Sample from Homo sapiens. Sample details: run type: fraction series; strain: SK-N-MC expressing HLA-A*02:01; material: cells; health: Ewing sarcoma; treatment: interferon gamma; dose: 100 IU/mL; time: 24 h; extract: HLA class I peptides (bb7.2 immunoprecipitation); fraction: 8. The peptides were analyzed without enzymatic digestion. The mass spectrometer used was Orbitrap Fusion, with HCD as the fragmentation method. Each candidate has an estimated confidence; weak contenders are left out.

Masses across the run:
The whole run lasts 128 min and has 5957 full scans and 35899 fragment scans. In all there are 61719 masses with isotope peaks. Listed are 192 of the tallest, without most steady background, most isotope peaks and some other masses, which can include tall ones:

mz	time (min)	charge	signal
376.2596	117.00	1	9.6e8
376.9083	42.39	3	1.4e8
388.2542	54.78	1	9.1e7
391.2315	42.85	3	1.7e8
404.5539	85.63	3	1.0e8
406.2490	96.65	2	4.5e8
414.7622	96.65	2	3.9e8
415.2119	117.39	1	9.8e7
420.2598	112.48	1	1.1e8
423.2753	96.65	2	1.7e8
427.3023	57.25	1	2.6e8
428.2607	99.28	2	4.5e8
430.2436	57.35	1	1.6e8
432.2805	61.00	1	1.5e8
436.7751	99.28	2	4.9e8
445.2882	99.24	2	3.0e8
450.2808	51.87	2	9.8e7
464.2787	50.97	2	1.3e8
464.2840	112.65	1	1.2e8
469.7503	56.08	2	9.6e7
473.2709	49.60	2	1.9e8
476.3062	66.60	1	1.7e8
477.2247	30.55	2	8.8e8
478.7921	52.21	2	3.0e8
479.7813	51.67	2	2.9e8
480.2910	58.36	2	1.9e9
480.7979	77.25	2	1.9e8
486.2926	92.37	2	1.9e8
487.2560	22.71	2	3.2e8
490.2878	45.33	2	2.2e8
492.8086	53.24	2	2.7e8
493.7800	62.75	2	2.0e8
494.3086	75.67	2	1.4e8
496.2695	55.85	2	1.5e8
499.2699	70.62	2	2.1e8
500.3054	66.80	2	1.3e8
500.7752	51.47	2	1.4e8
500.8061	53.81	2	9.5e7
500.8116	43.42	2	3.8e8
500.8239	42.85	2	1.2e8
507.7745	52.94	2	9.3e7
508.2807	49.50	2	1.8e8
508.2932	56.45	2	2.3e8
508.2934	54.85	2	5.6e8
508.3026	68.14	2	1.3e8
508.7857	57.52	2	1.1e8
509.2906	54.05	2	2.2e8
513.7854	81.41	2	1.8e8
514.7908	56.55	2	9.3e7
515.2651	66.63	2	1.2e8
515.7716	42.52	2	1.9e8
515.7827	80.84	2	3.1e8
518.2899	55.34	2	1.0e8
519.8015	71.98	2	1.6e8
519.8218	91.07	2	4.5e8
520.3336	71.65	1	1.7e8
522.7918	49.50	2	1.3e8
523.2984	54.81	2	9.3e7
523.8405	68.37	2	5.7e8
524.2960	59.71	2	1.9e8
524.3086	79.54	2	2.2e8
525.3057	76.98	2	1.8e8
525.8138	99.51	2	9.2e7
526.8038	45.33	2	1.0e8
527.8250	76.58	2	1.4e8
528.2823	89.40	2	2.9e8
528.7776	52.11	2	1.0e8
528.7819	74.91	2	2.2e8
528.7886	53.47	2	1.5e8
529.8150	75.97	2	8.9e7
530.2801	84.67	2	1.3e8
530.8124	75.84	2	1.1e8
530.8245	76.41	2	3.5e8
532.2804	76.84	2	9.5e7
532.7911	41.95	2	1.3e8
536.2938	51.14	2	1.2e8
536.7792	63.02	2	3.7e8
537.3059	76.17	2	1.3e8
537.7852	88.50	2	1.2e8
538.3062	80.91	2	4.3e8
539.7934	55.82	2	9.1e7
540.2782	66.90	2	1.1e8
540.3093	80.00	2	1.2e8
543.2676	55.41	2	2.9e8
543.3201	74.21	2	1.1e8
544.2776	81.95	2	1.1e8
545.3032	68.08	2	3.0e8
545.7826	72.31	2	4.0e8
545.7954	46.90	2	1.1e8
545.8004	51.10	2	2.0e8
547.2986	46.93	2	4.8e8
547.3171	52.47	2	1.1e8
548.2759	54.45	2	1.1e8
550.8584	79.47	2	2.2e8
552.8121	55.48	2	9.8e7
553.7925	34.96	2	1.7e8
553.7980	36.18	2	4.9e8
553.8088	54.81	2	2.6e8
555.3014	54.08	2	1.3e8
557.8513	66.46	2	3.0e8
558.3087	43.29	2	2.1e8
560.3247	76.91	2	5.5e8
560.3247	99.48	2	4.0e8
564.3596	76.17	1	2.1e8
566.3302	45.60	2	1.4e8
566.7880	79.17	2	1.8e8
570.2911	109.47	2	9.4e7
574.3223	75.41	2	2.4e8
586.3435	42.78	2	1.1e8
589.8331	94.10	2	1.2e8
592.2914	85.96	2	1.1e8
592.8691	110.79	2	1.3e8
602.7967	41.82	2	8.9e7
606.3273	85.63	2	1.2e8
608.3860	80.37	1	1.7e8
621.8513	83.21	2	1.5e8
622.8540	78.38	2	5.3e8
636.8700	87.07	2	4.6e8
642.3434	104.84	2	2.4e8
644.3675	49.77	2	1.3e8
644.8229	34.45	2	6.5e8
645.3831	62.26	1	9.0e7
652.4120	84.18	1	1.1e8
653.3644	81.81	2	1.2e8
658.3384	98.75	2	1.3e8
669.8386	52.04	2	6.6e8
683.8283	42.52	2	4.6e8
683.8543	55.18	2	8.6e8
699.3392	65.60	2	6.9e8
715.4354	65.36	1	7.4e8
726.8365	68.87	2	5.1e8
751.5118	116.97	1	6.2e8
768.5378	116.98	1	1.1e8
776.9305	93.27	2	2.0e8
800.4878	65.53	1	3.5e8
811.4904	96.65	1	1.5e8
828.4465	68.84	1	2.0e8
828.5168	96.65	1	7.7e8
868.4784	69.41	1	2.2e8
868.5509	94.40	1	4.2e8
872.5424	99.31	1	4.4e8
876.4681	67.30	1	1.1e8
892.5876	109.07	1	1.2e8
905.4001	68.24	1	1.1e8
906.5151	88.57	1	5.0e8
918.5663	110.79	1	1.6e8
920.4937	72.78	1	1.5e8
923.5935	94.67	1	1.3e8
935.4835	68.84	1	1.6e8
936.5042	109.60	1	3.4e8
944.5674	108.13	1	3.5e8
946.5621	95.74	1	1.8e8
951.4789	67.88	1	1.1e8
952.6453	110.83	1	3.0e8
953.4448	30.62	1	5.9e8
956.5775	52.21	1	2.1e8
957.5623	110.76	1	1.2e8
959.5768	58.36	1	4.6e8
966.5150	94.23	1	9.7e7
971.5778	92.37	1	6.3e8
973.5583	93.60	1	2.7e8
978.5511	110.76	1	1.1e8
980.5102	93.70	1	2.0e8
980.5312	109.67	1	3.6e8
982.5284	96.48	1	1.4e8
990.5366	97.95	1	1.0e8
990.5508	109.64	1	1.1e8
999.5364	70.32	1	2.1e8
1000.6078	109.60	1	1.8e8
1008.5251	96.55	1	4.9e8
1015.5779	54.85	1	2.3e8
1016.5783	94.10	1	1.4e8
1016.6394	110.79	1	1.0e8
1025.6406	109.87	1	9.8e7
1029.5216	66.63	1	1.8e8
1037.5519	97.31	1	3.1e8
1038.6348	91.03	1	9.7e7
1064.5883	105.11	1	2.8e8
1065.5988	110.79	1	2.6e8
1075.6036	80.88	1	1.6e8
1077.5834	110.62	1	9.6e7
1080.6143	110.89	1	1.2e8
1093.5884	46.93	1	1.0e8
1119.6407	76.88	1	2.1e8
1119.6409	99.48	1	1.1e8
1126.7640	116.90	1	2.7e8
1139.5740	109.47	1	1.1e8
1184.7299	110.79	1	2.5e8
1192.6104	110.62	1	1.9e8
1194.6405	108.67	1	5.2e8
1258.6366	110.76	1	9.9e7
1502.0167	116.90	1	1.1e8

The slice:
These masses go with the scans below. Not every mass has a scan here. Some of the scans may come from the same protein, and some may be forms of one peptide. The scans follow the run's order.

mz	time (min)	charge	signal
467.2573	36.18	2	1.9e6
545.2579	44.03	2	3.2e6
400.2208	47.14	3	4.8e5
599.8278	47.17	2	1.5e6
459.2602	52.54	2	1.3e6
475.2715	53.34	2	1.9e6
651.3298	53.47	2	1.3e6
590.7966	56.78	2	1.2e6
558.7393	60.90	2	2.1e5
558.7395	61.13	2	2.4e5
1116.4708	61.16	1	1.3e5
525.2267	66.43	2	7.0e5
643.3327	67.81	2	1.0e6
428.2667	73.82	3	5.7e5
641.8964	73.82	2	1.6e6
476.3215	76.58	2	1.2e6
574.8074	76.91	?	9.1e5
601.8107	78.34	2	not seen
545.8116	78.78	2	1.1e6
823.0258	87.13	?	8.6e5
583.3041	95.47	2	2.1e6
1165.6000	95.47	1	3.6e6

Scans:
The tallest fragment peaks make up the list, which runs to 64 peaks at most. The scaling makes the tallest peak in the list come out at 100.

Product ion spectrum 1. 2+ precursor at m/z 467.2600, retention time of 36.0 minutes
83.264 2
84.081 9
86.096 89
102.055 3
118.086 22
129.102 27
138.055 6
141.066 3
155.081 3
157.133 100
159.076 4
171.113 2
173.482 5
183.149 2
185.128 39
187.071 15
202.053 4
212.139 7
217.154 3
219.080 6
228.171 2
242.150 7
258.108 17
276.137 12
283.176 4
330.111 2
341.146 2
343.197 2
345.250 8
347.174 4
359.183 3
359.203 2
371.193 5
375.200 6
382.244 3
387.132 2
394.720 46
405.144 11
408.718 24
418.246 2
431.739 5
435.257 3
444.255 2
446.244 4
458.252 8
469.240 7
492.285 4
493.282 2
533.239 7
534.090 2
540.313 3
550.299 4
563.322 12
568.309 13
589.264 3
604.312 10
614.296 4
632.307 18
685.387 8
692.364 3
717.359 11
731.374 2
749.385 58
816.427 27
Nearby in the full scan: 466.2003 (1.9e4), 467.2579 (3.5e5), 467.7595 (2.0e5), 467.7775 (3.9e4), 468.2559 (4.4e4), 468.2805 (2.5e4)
Peptide matches: {"ALGEAM(ox)KVV": "very high, 99%"}
Protein: Tetratricopeptide repeat protein 28 (TTC28, Q96AY4)
Peak identities:
* 84.081 = K-NH3 immonium
* 86.096 = L/I immonium
* 102.055 = E immonium
* 118.086 = y1
* 157.133 = a2
* 159.076 = int GE-CO
* 171.113 = int LG
* 185.128 = b2
* 187.071 = int GE
* 217.154 = y2
* 219.080 = int AM(ox)
* 228.171 = int KV
* 242.150 = b3
* 258.108 = int GEA
* 276.137 = int M(ox)K
* 343.197 = a4
* 345.250 = y3
* 347.174 = int AM(ox)K
* 359.183 = b7++
* 371.193 = b4
* 375.200 = y7++
* 405.144 = int GEAM(ox)
* 408.718 = b8++
* 431.739 = y8++
* 435.257 = parent-CH4SO++
* 446.244 = int AM(ox)KV
* 458.252 = parent-H2O++
* 492.285 = y4
* 563.322 = y5
* 589.264 = b6
* 685.387 = y7-CH4SO
* 692.364 = y6
* 717.359 = b7
* 731.374 = y7-H2O
* 749.385 = y7
* 816.427 = b8

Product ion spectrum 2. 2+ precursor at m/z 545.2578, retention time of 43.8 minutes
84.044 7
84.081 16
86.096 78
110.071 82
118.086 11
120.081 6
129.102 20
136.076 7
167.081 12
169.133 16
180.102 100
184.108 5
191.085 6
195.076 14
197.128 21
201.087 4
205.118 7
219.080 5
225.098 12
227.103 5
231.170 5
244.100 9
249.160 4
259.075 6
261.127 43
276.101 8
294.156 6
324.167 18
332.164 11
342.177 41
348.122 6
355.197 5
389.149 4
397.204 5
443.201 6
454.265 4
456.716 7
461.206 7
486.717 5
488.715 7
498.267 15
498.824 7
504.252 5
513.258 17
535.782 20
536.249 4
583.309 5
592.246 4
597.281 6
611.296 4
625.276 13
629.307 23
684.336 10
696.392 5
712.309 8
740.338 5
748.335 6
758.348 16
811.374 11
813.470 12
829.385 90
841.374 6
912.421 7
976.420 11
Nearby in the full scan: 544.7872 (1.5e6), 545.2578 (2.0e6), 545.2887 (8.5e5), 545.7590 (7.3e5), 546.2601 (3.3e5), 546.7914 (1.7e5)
Peptide matches: {"LM(ox)AEMGVHSV": "very high, 99%"}
Protein: Uridine-cytidine kinase-like 1 (UCKL1, Q9NWZ5)
Peak identities:
* 84.044 = E-H2O immonium
* 86.096 = L/I immonium
* 110.071 = H immonium
* 118.086 = y1
* 191.085 = int M(ox)A-CO
* 197.128 = b2-CH4SO
* 201.087 = int AE
* 205.118 = y2
* 219.080 = int M(ox)A
* 225.098 = int HS
* 261.127 = b2
* 294.156 = int GVH
* 324.167 = y3-H2O
* 332.164 = b3
* 342.177 = y3
* 348.122 = int M(ox)AE
* 389.149 = int AEMG
* 443.201 = b8++
* 456.716 = y9-CH4SO++
* 461.206 = b4
* 486.717 = b9++
* 488.715 = y9++
* 498.267 = y5
* 513.258 = parent-CH4SO++
* 536.249 = parent-H2O++
* 592.246 = b5
* 611.296 = y6-H2O
* 629.307 = y6
* 684.336 = b7-CH4SO
* 740.338 = y7-H2O
* 748.335 = b7
* 758.348 = y7
* 811.374 = y8-H2O
* 829.385 = y8
* 912.421 = y9-CH4SO
* 976.420 = y9

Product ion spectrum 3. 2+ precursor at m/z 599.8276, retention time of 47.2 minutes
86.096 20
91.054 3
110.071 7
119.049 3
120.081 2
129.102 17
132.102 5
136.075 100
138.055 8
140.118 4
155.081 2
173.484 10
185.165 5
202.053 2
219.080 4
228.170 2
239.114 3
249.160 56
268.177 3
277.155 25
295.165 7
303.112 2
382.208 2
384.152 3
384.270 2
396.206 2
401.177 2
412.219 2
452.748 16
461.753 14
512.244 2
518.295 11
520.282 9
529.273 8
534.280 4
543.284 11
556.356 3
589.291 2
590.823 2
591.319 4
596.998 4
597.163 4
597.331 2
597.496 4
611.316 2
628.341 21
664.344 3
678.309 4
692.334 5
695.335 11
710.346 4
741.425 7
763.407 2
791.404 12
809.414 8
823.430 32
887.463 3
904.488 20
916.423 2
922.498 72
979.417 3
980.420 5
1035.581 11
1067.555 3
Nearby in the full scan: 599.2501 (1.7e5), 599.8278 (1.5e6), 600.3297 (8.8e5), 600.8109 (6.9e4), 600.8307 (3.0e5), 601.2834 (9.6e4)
Peptide matches: {"YLVKREDYL": "very high, 99%"}
Protein: NADH dehydrogenase [ubiquinone] 1 subunit C2 (NDUFC2, O95298) (or a close relative)
Peak identities:
* 86.096 = L/I immonium
* 132.102 = y1
* 136.075 = Y immonium
* 228.170 = int VK
* 249.160 = a2
* 277.155 = b2
* 295.165 = y2
* 384.270 = int VKR
* 401.177 = int RED
* 412.219 = y6++
* 452.748 = b7++
* 461.753 = y7++
* 518.295 = y8++
* 529.273 = int KRED
* 534.280 = b8++
* 590.823 = parent-H2O++
* 591.319 = parent-NH3++
* 678.309 = y5-NH3
* 695.335 = y5
* 823.430 = y6
* 887.463 = b7-NH3
* 904.488 = b7
* 922.498 = y7
* 1035.581 = y8
* 1067.555 = b8

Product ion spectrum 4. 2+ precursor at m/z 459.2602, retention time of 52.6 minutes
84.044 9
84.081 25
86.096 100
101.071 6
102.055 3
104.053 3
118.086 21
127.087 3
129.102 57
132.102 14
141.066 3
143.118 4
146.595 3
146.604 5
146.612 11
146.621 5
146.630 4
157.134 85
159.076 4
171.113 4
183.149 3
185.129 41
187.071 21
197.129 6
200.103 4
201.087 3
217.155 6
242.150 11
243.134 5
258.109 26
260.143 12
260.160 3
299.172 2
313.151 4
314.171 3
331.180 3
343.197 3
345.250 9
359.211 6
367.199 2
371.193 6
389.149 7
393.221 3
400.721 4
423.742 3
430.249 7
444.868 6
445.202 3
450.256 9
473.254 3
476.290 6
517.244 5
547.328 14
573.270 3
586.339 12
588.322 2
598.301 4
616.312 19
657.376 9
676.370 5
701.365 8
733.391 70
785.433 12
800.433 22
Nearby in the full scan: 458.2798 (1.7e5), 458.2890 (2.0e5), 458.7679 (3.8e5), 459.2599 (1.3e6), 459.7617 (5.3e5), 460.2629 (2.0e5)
Compared with scan 1, the neutral mass is about 16.00 Da lighter. The peaks in common include scan 1's b2, b3, b4, y1, y2 and y3. Moved by the same mass, divided by the ion's charge: scan 1's b6 to 573.270, b7 to 701.365, b8 to 800.433, b8++ to 400.721, y4 to 476.290.
Peptide matches: {"ALGEAMKVV": "very high, 99%"}
Protein: Tetratricopeptide repeat protein 28 (TTC28, Q96AY4)
Peak identities:
* 84.044 = E-H2O immonium
* 84.081 = K-NH3 immonium
* 86.096 = L/I immonium
* 102.055 = E immonium
* 104.053 = M immonium
* 118.086 = y1
* 143.118 = int LG-CO
* 157.134 = a2
* 159.076 = int GE-CO
* 171.113 = int LG
* 185.129 = b2
* 187.071 = int GE
* 201.087 = int EA
* 217.155 = y2
* 242.150 = b3
* 258.109 = int GEA
* 260.143 = int MK
* 331.180 = int AMK
* 343.197 = a4
* 345.250 = y3
* 359.211 = int MKV
* 367.199 = y7++
* 371.193 = b4
* 389.149 = int GEAM
* 400.721 = b8++
* 423.742 = y8++
* 430.249 = int AMKV
* 450.256 = parent-H2O++
* 476.290 = y4
* 547.328 = y5
* 573.270 = b6
* 676.370 = y6
* 701.365 = b7
* 733.391 = y7
* 800.433 = b8

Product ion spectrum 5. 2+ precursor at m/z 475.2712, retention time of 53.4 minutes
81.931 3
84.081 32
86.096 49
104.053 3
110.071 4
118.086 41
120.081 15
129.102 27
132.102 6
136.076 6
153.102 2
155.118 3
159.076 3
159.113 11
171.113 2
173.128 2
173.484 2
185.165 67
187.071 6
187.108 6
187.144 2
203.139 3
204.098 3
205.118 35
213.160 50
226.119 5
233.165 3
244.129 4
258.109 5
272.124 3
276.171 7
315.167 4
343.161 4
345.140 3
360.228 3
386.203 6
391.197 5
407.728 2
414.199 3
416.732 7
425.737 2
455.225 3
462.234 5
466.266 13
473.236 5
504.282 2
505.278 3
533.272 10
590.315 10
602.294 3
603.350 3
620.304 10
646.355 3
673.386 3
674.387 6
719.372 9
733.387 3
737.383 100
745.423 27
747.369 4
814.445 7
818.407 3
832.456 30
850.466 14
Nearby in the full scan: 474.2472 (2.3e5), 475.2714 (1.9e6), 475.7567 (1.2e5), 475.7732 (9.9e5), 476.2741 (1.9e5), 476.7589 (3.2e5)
Peptide matches: {"VLFKDAASV": "very high, 99%"}
Protein: Heterogeneous nuclear ribonucleoprotein D-like (HNRNPDL, O14979)
Peak identities:
* 84.081 = K-NH3 immonium
* 86.096 = L/I immonium
* 118.086 = y1
* 120.081 = F immonium
* 159.076 = int AS
* 185.165 = a2
* 187.071 = int DA
* 187.108 = y2-H2O
* 205.118 = y2
* 213.160 = b2
* 244.129 = int KD
* 258.109 = int DAA
* 276.171 = int FK
* 315.167 = int KDA
* 345.140 = int DAAS
* 360.228 = b3
* 386.203 = int KDAA
* 391.197 = int FKD
* 407.728 = b8-H2O++
* 416.732 = b8++
* 425.737 = y8++
* 462.234 = int FKDA
* 466.266 = parent-H2O++
* 504.282 = int LFKD
* 590.315 = y6
* 603.350 = b5
* 674.387 = b6
* 719.372 = y7-H2O
* 737.383 = y7
* 745.423 = b7
* 814.445 = b8-H2O
* 832.456 = b8
* 850.466 = y8

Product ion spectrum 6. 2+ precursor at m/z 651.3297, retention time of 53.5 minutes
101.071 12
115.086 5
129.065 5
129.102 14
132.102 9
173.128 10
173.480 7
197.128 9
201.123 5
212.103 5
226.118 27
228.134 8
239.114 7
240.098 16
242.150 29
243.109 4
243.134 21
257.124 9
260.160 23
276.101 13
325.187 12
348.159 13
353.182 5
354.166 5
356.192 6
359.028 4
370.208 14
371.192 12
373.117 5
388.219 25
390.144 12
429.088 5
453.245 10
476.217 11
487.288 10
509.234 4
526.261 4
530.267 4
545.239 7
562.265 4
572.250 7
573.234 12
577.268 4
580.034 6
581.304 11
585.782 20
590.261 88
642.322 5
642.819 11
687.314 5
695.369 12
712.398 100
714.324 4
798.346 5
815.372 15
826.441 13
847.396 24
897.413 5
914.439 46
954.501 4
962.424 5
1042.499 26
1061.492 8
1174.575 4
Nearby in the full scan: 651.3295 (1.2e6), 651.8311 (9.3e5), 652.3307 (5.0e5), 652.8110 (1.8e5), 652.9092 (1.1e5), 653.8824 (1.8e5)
Peptide matches: {"SLM(ox)QNPQVQQL": "very high, 99%"}
Protein: Small glutamine-rich tetratricopeptide repeat-containing protein beta (SGTB, Q96EQ0)
Peak identities:
* 101.071 = Q immonium
* 132.102 = y1
* 173.128 = a2
* 201.123 = b2
* 212.103 = int NP
* 226.118 = int PQ
* 228.134 = int QV
* 242.150 = y2-H2O
* 243.109 = int QN
* 243.134 = y2-NH3
* 257.124 = int QQ
* 260.160 = y2
* 276.101 = int M(ox)Q
* 325.187 = int PQV
* 348.159 = b3
* 356.192 = int QVQ
* 370.208 = y3-H2O
* 371.192 = y3-NH3
* 388.219 = y3
* 390.144 = int M(ox)QN
* 453.245 = int PQVQ
* 476.217 = b4
* 487.288 = y4
* 526.261 = b5-CH4SO
* 562.265 = a5
* 572.250 = b5-H2O
* 573.234 = b5-NH3
* 581.304 = int PQVQQ
* 590.261 = b5
* 642.322 = parent-H2O++
* 642.819 = parent-NH3++
* 687.314 = b6
* 695.369 = y6-NH3
* 712.398 = y6
* 798.346 = b7-NH3
* 815.372 = b7
* 826.441 = y7
* 897.413 = b8-NH3
* 914.439 = b8
* 954.501 = y8
* 1042.499 = b9

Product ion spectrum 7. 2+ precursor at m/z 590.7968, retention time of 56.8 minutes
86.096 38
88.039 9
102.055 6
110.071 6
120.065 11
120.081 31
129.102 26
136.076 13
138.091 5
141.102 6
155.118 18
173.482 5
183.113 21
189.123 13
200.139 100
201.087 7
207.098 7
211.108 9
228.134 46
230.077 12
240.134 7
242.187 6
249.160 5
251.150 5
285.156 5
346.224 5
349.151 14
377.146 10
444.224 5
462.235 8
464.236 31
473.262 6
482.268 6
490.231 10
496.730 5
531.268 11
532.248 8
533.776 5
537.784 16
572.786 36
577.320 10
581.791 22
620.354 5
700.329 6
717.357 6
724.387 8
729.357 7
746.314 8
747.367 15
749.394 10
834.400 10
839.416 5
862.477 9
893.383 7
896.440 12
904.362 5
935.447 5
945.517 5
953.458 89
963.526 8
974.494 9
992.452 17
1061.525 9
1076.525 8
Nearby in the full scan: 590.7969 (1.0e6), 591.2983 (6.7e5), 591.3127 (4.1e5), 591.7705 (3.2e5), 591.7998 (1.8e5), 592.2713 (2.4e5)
Peptide matches: {"NLGGDFIKEST": "very high, 99%"}
Protein: Protein YIPF4 (YIPF4, Q9BSR8)
Peak identities:
* 86.096 = L/I immonium
* 88.039 = D immonium
* 102.055 = y1-H2O
* 120.065 = y1
* 120.081 = F immonium
* 200.139 = a2
* 207.098 = y2
* 211.108 = b2-NH3
* 228.134 = b2
* 230.077 = int GGD
* 242.187 = int IK
* 285.156 = b3
* 377.146 = int GGDF
* 464.236 = y4
* 531.268 = b10++
* 533.776 = y10++
* 577.320 = y5
* 581.791 = parent-H2O++
* 700.329 = b7-NH3
* 717.357 = b7
* 724.387 = y6
* 839.416 = y7
* 896.440 = y8
* 935.447 = y9-H2O
* 953.458 = y9
* 974.494 = b9
* 1061.525 = b10
Probably co-isolated: HLLQQELTEA, charge 2, m/z 591.31; its peaks: b2 251.150, b5 620.354, b6 749.394, b7 862.477, b8 963.526

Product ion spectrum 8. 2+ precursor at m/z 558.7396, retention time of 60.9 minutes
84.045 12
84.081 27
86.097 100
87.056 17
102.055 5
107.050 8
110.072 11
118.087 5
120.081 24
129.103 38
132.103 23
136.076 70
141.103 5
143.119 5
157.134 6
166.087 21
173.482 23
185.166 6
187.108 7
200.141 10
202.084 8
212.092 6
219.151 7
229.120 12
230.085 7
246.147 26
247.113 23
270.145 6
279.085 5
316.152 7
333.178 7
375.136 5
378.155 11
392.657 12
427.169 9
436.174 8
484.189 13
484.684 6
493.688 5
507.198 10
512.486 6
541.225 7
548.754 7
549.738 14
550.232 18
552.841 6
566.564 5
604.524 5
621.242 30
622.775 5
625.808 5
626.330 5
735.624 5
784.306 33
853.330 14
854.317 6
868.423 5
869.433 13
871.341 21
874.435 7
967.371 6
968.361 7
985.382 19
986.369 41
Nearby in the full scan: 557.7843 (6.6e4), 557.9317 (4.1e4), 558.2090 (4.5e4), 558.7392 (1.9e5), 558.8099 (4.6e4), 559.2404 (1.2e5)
Peptide matches: {"VM(ox)MENYSNL": "very high, 98%"}
Protein: Zinc finger protein 529 (ZNF529, Q6P280)
Peak identities:
* 84.045 = E-H2O immonium
* 86.097 = L/I immonium
* 87.056 = N immonium
* 102.055 = E immonium
* 132.103 = y1
* 136.076 = Y immonium
* 202.084 = int SN
* 229.120 = y2-NH3
* 246.147 = y2
* 247.113 = b2
* 279.085 = int M(ox)M
* 316.152 = y3-NH3
* 333.178 = y3
* 375.136 = int MEN
* 378.155 = b3
* 507.198 = b4
* 549.738 = parent-H2O++
* 550.232 = parent-NH3++
* 621.242 = b5
* 784.306 = b6
* 853.330 = b7-H2O
* 854.317 = b7-NH3
* 871.341 = b7
* 967.371 = b8-H2O
* 968.361 = b8-NH3
* 985.382 = b8

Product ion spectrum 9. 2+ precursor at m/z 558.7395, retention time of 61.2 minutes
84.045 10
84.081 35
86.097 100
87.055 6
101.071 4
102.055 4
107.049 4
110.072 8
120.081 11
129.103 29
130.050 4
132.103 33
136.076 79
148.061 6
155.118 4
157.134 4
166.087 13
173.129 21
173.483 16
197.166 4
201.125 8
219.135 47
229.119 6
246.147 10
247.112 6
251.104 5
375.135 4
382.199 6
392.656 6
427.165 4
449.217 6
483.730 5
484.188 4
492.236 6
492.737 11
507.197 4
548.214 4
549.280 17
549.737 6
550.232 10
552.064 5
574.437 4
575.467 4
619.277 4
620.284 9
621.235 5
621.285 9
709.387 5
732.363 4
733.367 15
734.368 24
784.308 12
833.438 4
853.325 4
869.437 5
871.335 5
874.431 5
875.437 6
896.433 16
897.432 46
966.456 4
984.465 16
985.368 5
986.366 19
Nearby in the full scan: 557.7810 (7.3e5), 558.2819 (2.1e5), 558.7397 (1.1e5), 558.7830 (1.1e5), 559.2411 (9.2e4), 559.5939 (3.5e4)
The same precursor as scan 8 and at about the same time. The peaks in common include that scan's b2, b4, b5, b6, b7, b8, y1 and y2.
Peptide matches: {"VM(ox)MENYSNL": "high, 95%", "VMM(ox)ENYSNL": "very low, 5%"}
Protein: Zinc finger protein 529 (ZNF529, Q6P280)
Peak identities for the leading candidate:
* 84.045 = E-H2O immonium
* 86.097 = L/I immonium
* 87.055 = N immonium
* 102.055 = E immonium
* 132.103 = y1
* 136.076 = Y immonium
* 229.119 = y2-NH3
* 246.147 = y2
* 247.112 = b2
* 375.135 = int MEN
* 507.197 = b4
* 549.737 = parent-H2O++
* 550.232 = parent-NH3++
* 621.235 = b5
* 784.308 = b6
* 853.325 = b7-H2O
* 871.335 = b7
* 985.368 = b8

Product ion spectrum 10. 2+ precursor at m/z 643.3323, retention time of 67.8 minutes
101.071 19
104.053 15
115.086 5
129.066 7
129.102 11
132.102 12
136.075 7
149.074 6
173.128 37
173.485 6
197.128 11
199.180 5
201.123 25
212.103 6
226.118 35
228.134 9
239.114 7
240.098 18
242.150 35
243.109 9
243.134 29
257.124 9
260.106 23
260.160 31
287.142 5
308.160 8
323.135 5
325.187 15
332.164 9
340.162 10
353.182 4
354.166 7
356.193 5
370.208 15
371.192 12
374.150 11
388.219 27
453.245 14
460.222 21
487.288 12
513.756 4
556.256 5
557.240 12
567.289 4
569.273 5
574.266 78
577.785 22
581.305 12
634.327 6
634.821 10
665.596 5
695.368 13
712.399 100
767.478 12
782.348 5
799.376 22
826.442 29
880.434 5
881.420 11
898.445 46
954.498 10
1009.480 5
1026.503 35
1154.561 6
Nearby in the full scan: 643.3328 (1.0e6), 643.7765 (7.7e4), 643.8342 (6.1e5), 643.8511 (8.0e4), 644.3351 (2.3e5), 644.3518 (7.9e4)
Against scan 6, the neutral mass is about 15.99 Da lighter. The peaks in common include scan 6's b2, y1, y2, y3, y4, y6, y7 and y8. Shifted by that mass: that scan's b3 to 332.164, b4 to 460.222, b5 to 574.266, b7 to 799.376, b8 to 898.445.
Peptide matches: {"SLMQNPQVQQL": "very high, 99%"}
Protein: Small glutamine-rich tetratricopeptide repeat-containing protein beta (SGTB, Q96EQ0)
Peak identities:
* 101.071 = Q immonium
* 104.053 = M immonium
* 132.102 = y1
* 173.128 = a2
* 201.123 = b2
* 212.103 = int NP
* 226.118 = int PQ
* 228.134 = int QV
* 242.150 = y2-H2O
* 243.109 = int QN
* 243.134 = y2-NH3
* 257.124 = int QQ
* 260.106 = int MQ
* 260.160 = y2
* 325.187 = int PQV
* 332.164 = b3
* 340.162 = int QNP
* 356.193 = int QVQ
* 370.208 = y3-H2O
* 371.192 = y3-NH3
* 374.150 = int MQN
* 388.219 = y3
* 453.245 = int PQVQ
* 460.222 = b4
* 487.288 = y4
* 556.256 = b5-H2O
* 557.240 = b5-NH3
* 574.266 = b5
* 581.305 = int PQVQQ
* 634.327 = parent-H2O++
* 634.821 = parent-NH3++
* 695.368 = y6-NH3
* 712.399 = y6
* 782.348 = b7-NH3
* 799.376 = b7
* 826.442 = y7
* 880.434 = b8-H2O
* 881.420 = b8-NH3
* 898.445 = b8
* 954.498 = y8
* 1009.480 = b9-NH3
* 1026.503 = b9
* 1154.561 = b10

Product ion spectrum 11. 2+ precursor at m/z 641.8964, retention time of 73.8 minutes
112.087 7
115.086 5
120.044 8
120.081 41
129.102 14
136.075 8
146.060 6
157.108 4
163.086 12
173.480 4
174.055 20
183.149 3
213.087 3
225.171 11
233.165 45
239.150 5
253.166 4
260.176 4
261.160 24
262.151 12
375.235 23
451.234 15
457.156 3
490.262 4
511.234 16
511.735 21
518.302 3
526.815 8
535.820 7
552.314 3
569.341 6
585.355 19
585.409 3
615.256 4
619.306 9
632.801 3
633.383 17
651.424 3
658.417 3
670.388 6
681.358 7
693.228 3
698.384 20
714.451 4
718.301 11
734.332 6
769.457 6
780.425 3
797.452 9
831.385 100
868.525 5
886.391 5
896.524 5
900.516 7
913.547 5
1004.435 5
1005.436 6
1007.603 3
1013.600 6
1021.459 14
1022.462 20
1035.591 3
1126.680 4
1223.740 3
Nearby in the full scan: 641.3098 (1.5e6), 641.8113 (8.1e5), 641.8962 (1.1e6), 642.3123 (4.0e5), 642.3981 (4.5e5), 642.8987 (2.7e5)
Peptide matches: {"RLLGEEVVRVL": "very high, 99%"}
Protein: Telomere length regulation protein TEL2 homolog (TELO2, Q9Y4R8)
Peak identities:
* 112.087 = R-NH3 immonium
* 253.166 = b2-NH3
* 518.302 = b9-NH3++
* 526.815 = b9++
* 552.314 = b5-NH3
* 569.341 = b5
* 585.409 = y5
* 633.383 = parent-NH3++
* 670.388 = a6
* 681.358 = b6-NH3
* 698.384 = b6
* 714.451 = y6
* 769.457 = a7
* 780.425 = b7-NH3
* 797.452 = b7
* 868.525 = a8
* 896.524 = b8
* 900.516 = y8
* 1013.600 = y9
* 1035.591 = b9-NH3
* 1126.680 = y10

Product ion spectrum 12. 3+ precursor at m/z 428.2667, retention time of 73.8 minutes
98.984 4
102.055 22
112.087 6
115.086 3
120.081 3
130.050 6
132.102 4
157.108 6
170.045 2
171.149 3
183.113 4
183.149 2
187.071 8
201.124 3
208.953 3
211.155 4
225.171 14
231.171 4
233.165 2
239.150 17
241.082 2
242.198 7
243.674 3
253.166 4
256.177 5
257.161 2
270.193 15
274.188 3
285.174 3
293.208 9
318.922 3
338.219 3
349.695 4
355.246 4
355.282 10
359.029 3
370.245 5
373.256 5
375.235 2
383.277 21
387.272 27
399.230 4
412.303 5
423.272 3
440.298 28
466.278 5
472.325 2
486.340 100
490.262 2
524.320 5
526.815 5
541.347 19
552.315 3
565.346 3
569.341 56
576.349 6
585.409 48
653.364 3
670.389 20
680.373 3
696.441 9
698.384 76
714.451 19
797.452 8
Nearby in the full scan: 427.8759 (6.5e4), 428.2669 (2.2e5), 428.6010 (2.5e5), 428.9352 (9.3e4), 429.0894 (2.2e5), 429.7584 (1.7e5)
The same neutral mass as scan 11, at another charge and at about the same time. Shared peaks include scan 11's b5, b6, b7, b9++, y5 and y6.
Peptide matches: {"RLLGEEVVRVL": "very high, 99%"}
Protein: Telomere length regulation protein TEL2 homolog (TELO2, Q9Y4R8)
Peak identities:
* 102.055 = E immonium
* 112.087 = R-NH3 immonium
* 132.102 = y1
* 187.071 = int GE
* 231.171 = y2
* 242.198 = a2
* 243.674 = y4++
* 253.166 = b2-NH3
* 256.177 = int VR
* 270.193 = b2
* 285.174 = b5++
* 293.208 = y5++
* 349.695 = b6++
* 355.246 = int VVR
* 355.282 = a3
* 370.245 = y3-NH3
* 383.277 = b3
* 387.272 = y3
* 399.230 = b7++
* 412.303 = a4
* 423.272 = b4-NH3
* 440.298 = b4
* 486.340 = y4
* 526.815 = b9++
* 541.347 = a5
* 552.315 = b5-NH3
* 569.341 = b5
* 576.349 = b10++
* 585.409 = y5
* 670.389 = a6
* 680.373 = b6-H2O
* 696.441 = y6-H2O
* 698.384 = b6
* 714.451 = y6
* 797.452 = b7

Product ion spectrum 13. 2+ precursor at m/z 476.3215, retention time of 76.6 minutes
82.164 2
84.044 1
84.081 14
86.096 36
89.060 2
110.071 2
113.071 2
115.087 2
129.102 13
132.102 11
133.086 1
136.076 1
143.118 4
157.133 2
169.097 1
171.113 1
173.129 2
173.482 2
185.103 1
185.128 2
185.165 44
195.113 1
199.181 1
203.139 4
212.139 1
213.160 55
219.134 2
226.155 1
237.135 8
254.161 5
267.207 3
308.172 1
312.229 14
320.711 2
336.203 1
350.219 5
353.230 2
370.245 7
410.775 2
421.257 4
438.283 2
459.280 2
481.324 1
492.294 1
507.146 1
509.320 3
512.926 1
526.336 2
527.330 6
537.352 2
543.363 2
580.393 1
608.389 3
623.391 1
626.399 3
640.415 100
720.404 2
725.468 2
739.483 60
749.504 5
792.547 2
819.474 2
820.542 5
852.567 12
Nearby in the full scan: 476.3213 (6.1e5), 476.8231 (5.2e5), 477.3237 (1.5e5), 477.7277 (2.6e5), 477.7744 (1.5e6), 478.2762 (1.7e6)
Peptide matches: {"VLVPRLAAL": "very high, 99%"}
Protein: Telomere length regulation protein TEL2 homolog (TELO2, Q9Y4R8)
Peak identities:
* 86.096 = L/I immonium
* 132.102 = y1
* 185.128 = y2-H2O
* 185.165 = a2
* 203.139 = y2
* 213.160 = b2
* 254.161 = int PR
* 312.229 = b3
* 320.711 = y6++
* 353.230 = int VPR
* 370.245 = y7++
* 410.775 = b8++
* 438.283 = int PRLA
* 509.320 = int PRLAA
* 526.336 = y5-NH3
* 543.363 = y5
* 623.391 = y6-NH3
* 640.415 = y6
* 739.483 = y7
* 749.504 = b7
* 792.547 = a8
* 820.542 = b8
* 852.567 = y8

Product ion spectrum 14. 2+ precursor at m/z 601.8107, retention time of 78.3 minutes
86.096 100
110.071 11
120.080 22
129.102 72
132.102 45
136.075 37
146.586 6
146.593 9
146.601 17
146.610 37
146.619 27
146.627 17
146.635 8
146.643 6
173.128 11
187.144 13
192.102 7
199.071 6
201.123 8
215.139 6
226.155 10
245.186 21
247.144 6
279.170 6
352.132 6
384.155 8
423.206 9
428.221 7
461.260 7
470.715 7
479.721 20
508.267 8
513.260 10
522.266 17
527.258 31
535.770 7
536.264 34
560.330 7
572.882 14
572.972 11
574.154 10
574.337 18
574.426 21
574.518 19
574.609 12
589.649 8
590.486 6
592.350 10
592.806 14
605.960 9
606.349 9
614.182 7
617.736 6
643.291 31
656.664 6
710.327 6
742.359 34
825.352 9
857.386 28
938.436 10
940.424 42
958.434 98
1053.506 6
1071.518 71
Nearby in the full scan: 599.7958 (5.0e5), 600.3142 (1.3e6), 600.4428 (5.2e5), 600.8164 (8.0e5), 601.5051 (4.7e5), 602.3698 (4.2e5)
Peptide matches: {"KMYGYVDTLL": "very high, 99%"}
Protein: General transcription factor 3C polypeptide 3 (GTF3C3, Q9Y5Q9)
Peak identities:
* 86.096 = L/I immonium
* 132.102 = y1
* 136.075 = Y immonium
* 187.144 = int TL-CO
* 215.139 = int TL
* 245.186 = y2
* 352.132 = int MYG
* 384.155 = int YGY
* 423.206 = b3
* 461.260 = y4
* 470.715 = b8-H2O++
* 479.721 = b8++
* 527.258 = b9-H2O++
* 536.264 = b9++
* 560.330 = y5
* 592.806 = parent-H2O++
* 643.291 = b5
* 742.359 = b6
* 857.386 = b7
* 940.424 = b8-H2O
* 958.434 = b8
* 1053.506 = b9-H2O
* 1071.518 = b9
Probably co-isolated: YTIDSDWRF, charge 2, m/z 601.78; its peaks: y3 508.267, y5 710.327, y6 825.352, y7 938.436

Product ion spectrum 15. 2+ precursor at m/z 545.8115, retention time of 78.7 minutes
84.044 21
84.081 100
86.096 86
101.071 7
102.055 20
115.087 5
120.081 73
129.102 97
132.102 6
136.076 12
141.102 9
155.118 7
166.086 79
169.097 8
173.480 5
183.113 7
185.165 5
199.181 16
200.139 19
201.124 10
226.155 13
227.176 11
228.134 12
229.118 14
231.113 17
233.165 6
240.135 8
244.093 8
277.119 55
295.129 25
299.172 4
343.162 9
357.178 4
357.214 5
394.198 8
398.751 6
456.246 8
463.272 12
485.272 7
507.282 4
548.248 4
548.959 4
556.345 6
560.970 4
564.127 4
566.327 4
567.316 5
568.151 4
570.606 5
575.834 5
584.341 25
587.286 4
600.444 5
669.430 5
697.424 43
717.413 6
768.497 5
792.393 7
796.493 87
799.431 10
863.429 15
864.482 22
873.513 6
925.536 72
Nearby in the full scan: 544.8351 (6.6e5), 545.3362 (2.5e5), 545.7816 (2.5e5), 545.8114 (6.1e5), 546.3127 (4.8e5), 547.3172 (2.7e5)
Peptide matches: {"KLDQVLVEF": "very high, 99%"}
Protein: Exostosin-like 3 (EXTL3, O43909)
Peak identities:
* 84.044 = E-H2O immonium
* 84.081 = K-NH3 immonium
* 86.096 = L/I immonium
* 101.071 = Q immonium
* 102.055 = E immonium
* 120.081 = F immonium
* 166.086 = y1
* 200.139 = int QV-CO
* 201.124 = int LD-CO
* 228.134 = int QV
* 229.118 = int LD
* 244.093 = int DQ
* 277.119 = y2-H2O
* 295.129 = y2
* 343.162 = int DQV
* 357.178 = int LDQ
* 357.214 = b3
* 394.198 = y3
* 398.751 = b7++
* 456.246 = int LDQV
* 463.272 = b8++
* 485.272 = b4
* 507.282 = y4
* 556.345 = a5
* 566.327 = b5-H2O
* 567.316 = b5-NH3
* 584.341 = b5
* 669.430 = a6
* 697.424 = b6
* 768.497 = a7
* 796.493 = b7
* 925.536 = b8

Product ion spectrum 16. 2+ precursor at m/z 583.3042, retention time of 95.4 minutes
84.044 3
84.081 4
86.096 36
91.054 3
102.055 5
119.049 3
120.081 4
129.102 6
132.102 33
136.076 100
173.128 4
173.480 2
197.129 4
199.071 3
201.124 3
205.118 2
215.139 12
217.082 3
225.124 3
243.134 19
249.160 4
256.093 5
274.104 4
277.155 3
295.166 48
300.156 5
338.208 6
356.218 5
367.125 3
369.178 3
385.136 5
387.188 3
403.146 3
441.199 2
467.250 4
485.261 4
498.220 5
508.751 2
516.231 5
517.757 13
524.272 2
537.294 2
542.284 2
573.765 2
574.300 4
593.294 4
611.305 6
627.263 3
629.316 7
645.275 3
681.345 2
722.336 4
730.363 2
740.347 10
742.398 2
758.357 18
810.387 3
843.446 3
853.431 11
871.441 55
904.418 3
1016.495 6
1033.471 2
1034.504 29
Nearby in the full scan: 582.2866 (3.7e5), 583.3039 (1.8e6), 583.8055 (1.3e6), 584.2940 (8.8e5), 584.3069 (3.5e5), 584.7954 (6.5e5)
Peptide matches: {"ELLEGSEIYL": "very high, 99%"}
Protein: Vacuolar ATPase assembly protein VMA12 (VMA12, Q8N511)
Peak identities:
* 84.044 = E-H2O immonium
* 86.096 = L/I immonium
* 102.055 = a1
* 132.102 = y1
* 136.076 = Y immonium
* 199.071 = int SE-H2O
* 215.139 = a2
* 217.082 = int SE
* 225.124 = b2-H2O
* 243.134 = b2
* 256.093 = int EGS-H2O
* 274.104 = int EGS
* 277.155 = y2-H2O
* 295.166 = y2
* 300.156 = int LEG
* 338.208 = b3-H2O
* 356.218 = b3
* 387.188 = int LEGS
* 403.146 = int EGSE
* 467.250 = b4-H2O
* 485.261 = b4
* 524.272 = b5-H2O
* 537.294 = y4
* 542.284 = b5
* 574.300 = parent-H2O++
* 611.305 = b6-H2O
* 629.316 = b6
* 681.345 = y6
* 730.363 = a7
* 740.347 = b7-H2O
* 758.357 = b7
* 810.387 = y7
* 843.446 = a8
* 853.431 = b8-H2O
* 871.441 = b8
* 1016.495 = b9-H2O
* 1034.504 = b9

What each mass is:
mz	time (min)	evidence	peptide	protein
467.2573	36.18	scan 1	ALGEAM(ox)KVV	TTC28
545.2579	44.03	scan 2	LM(ox)AEMGVHSV	UCKL1
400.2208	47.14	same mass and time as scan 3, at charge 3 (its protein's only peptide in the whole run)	YLVKREDYL	NDUFC2 (or a close relative) (rests on one peptide)
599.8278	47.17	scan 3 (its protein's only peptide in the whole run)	YLVKREDYL	NDUFC2 (or a close relative) (rests on one peptide)
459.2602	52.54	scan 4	ALGEAMKVV	TTC28
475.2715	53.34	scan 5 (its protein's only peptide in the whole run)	VLFKDAASV	HNRNPDL (rests on one peptide)
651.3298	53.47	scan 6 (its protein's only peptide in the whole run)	SLM(ox)QNPQVQQL	SGTB (rests on one peptide)
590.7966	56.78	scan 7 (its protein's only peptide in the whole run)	NLGGDFIKEST	YIPF4 (rests on one peptide)
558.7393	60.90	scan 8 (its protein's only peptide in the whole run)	VM(ox)MENYSNL	ZNF529 (rests on one peptide)
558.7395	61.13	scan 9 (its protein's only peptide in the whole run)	VM(ox)MENYSNL (site uncertain)	ZNF529 (rests on one peptide)
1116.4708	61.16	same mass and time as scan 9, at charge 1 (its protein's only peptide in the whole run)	VM(ox)MENYSNL (site uncertain)	ZNF529 (rests on one peptide)
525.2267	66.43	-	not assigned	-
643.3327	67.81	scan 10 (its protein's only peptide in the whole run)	SLMQNPQVQQL	SGTB (rests on one peptide)
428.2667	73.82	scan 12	RLLGEEVVRVL	TELO2
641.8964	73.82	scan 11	RLLGEEVVRVL	TELO2
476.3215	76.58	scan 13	VLVPRLAAL	TELO2
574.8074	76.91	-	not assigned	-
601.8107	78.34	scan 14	KMYGYVDTLL	GTF3C3
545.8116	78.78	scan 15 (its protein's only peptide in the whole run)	KLDQVLVEF	EXTL3 (rests on one peptide)
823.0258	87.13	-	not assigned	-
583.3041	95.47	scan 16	ELLEGSEIYL	VMA12
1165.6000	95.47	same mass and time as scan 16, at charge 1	ELLEGSEIYL	VMA12

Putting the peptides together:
- Scans 11, 12 and 13: 2 peptides of Telomere length regulation protein TEL2 homolog (TELO2, Q9Y4R8). These scans cover residues 186-196 and 233-241 of its 837 residues.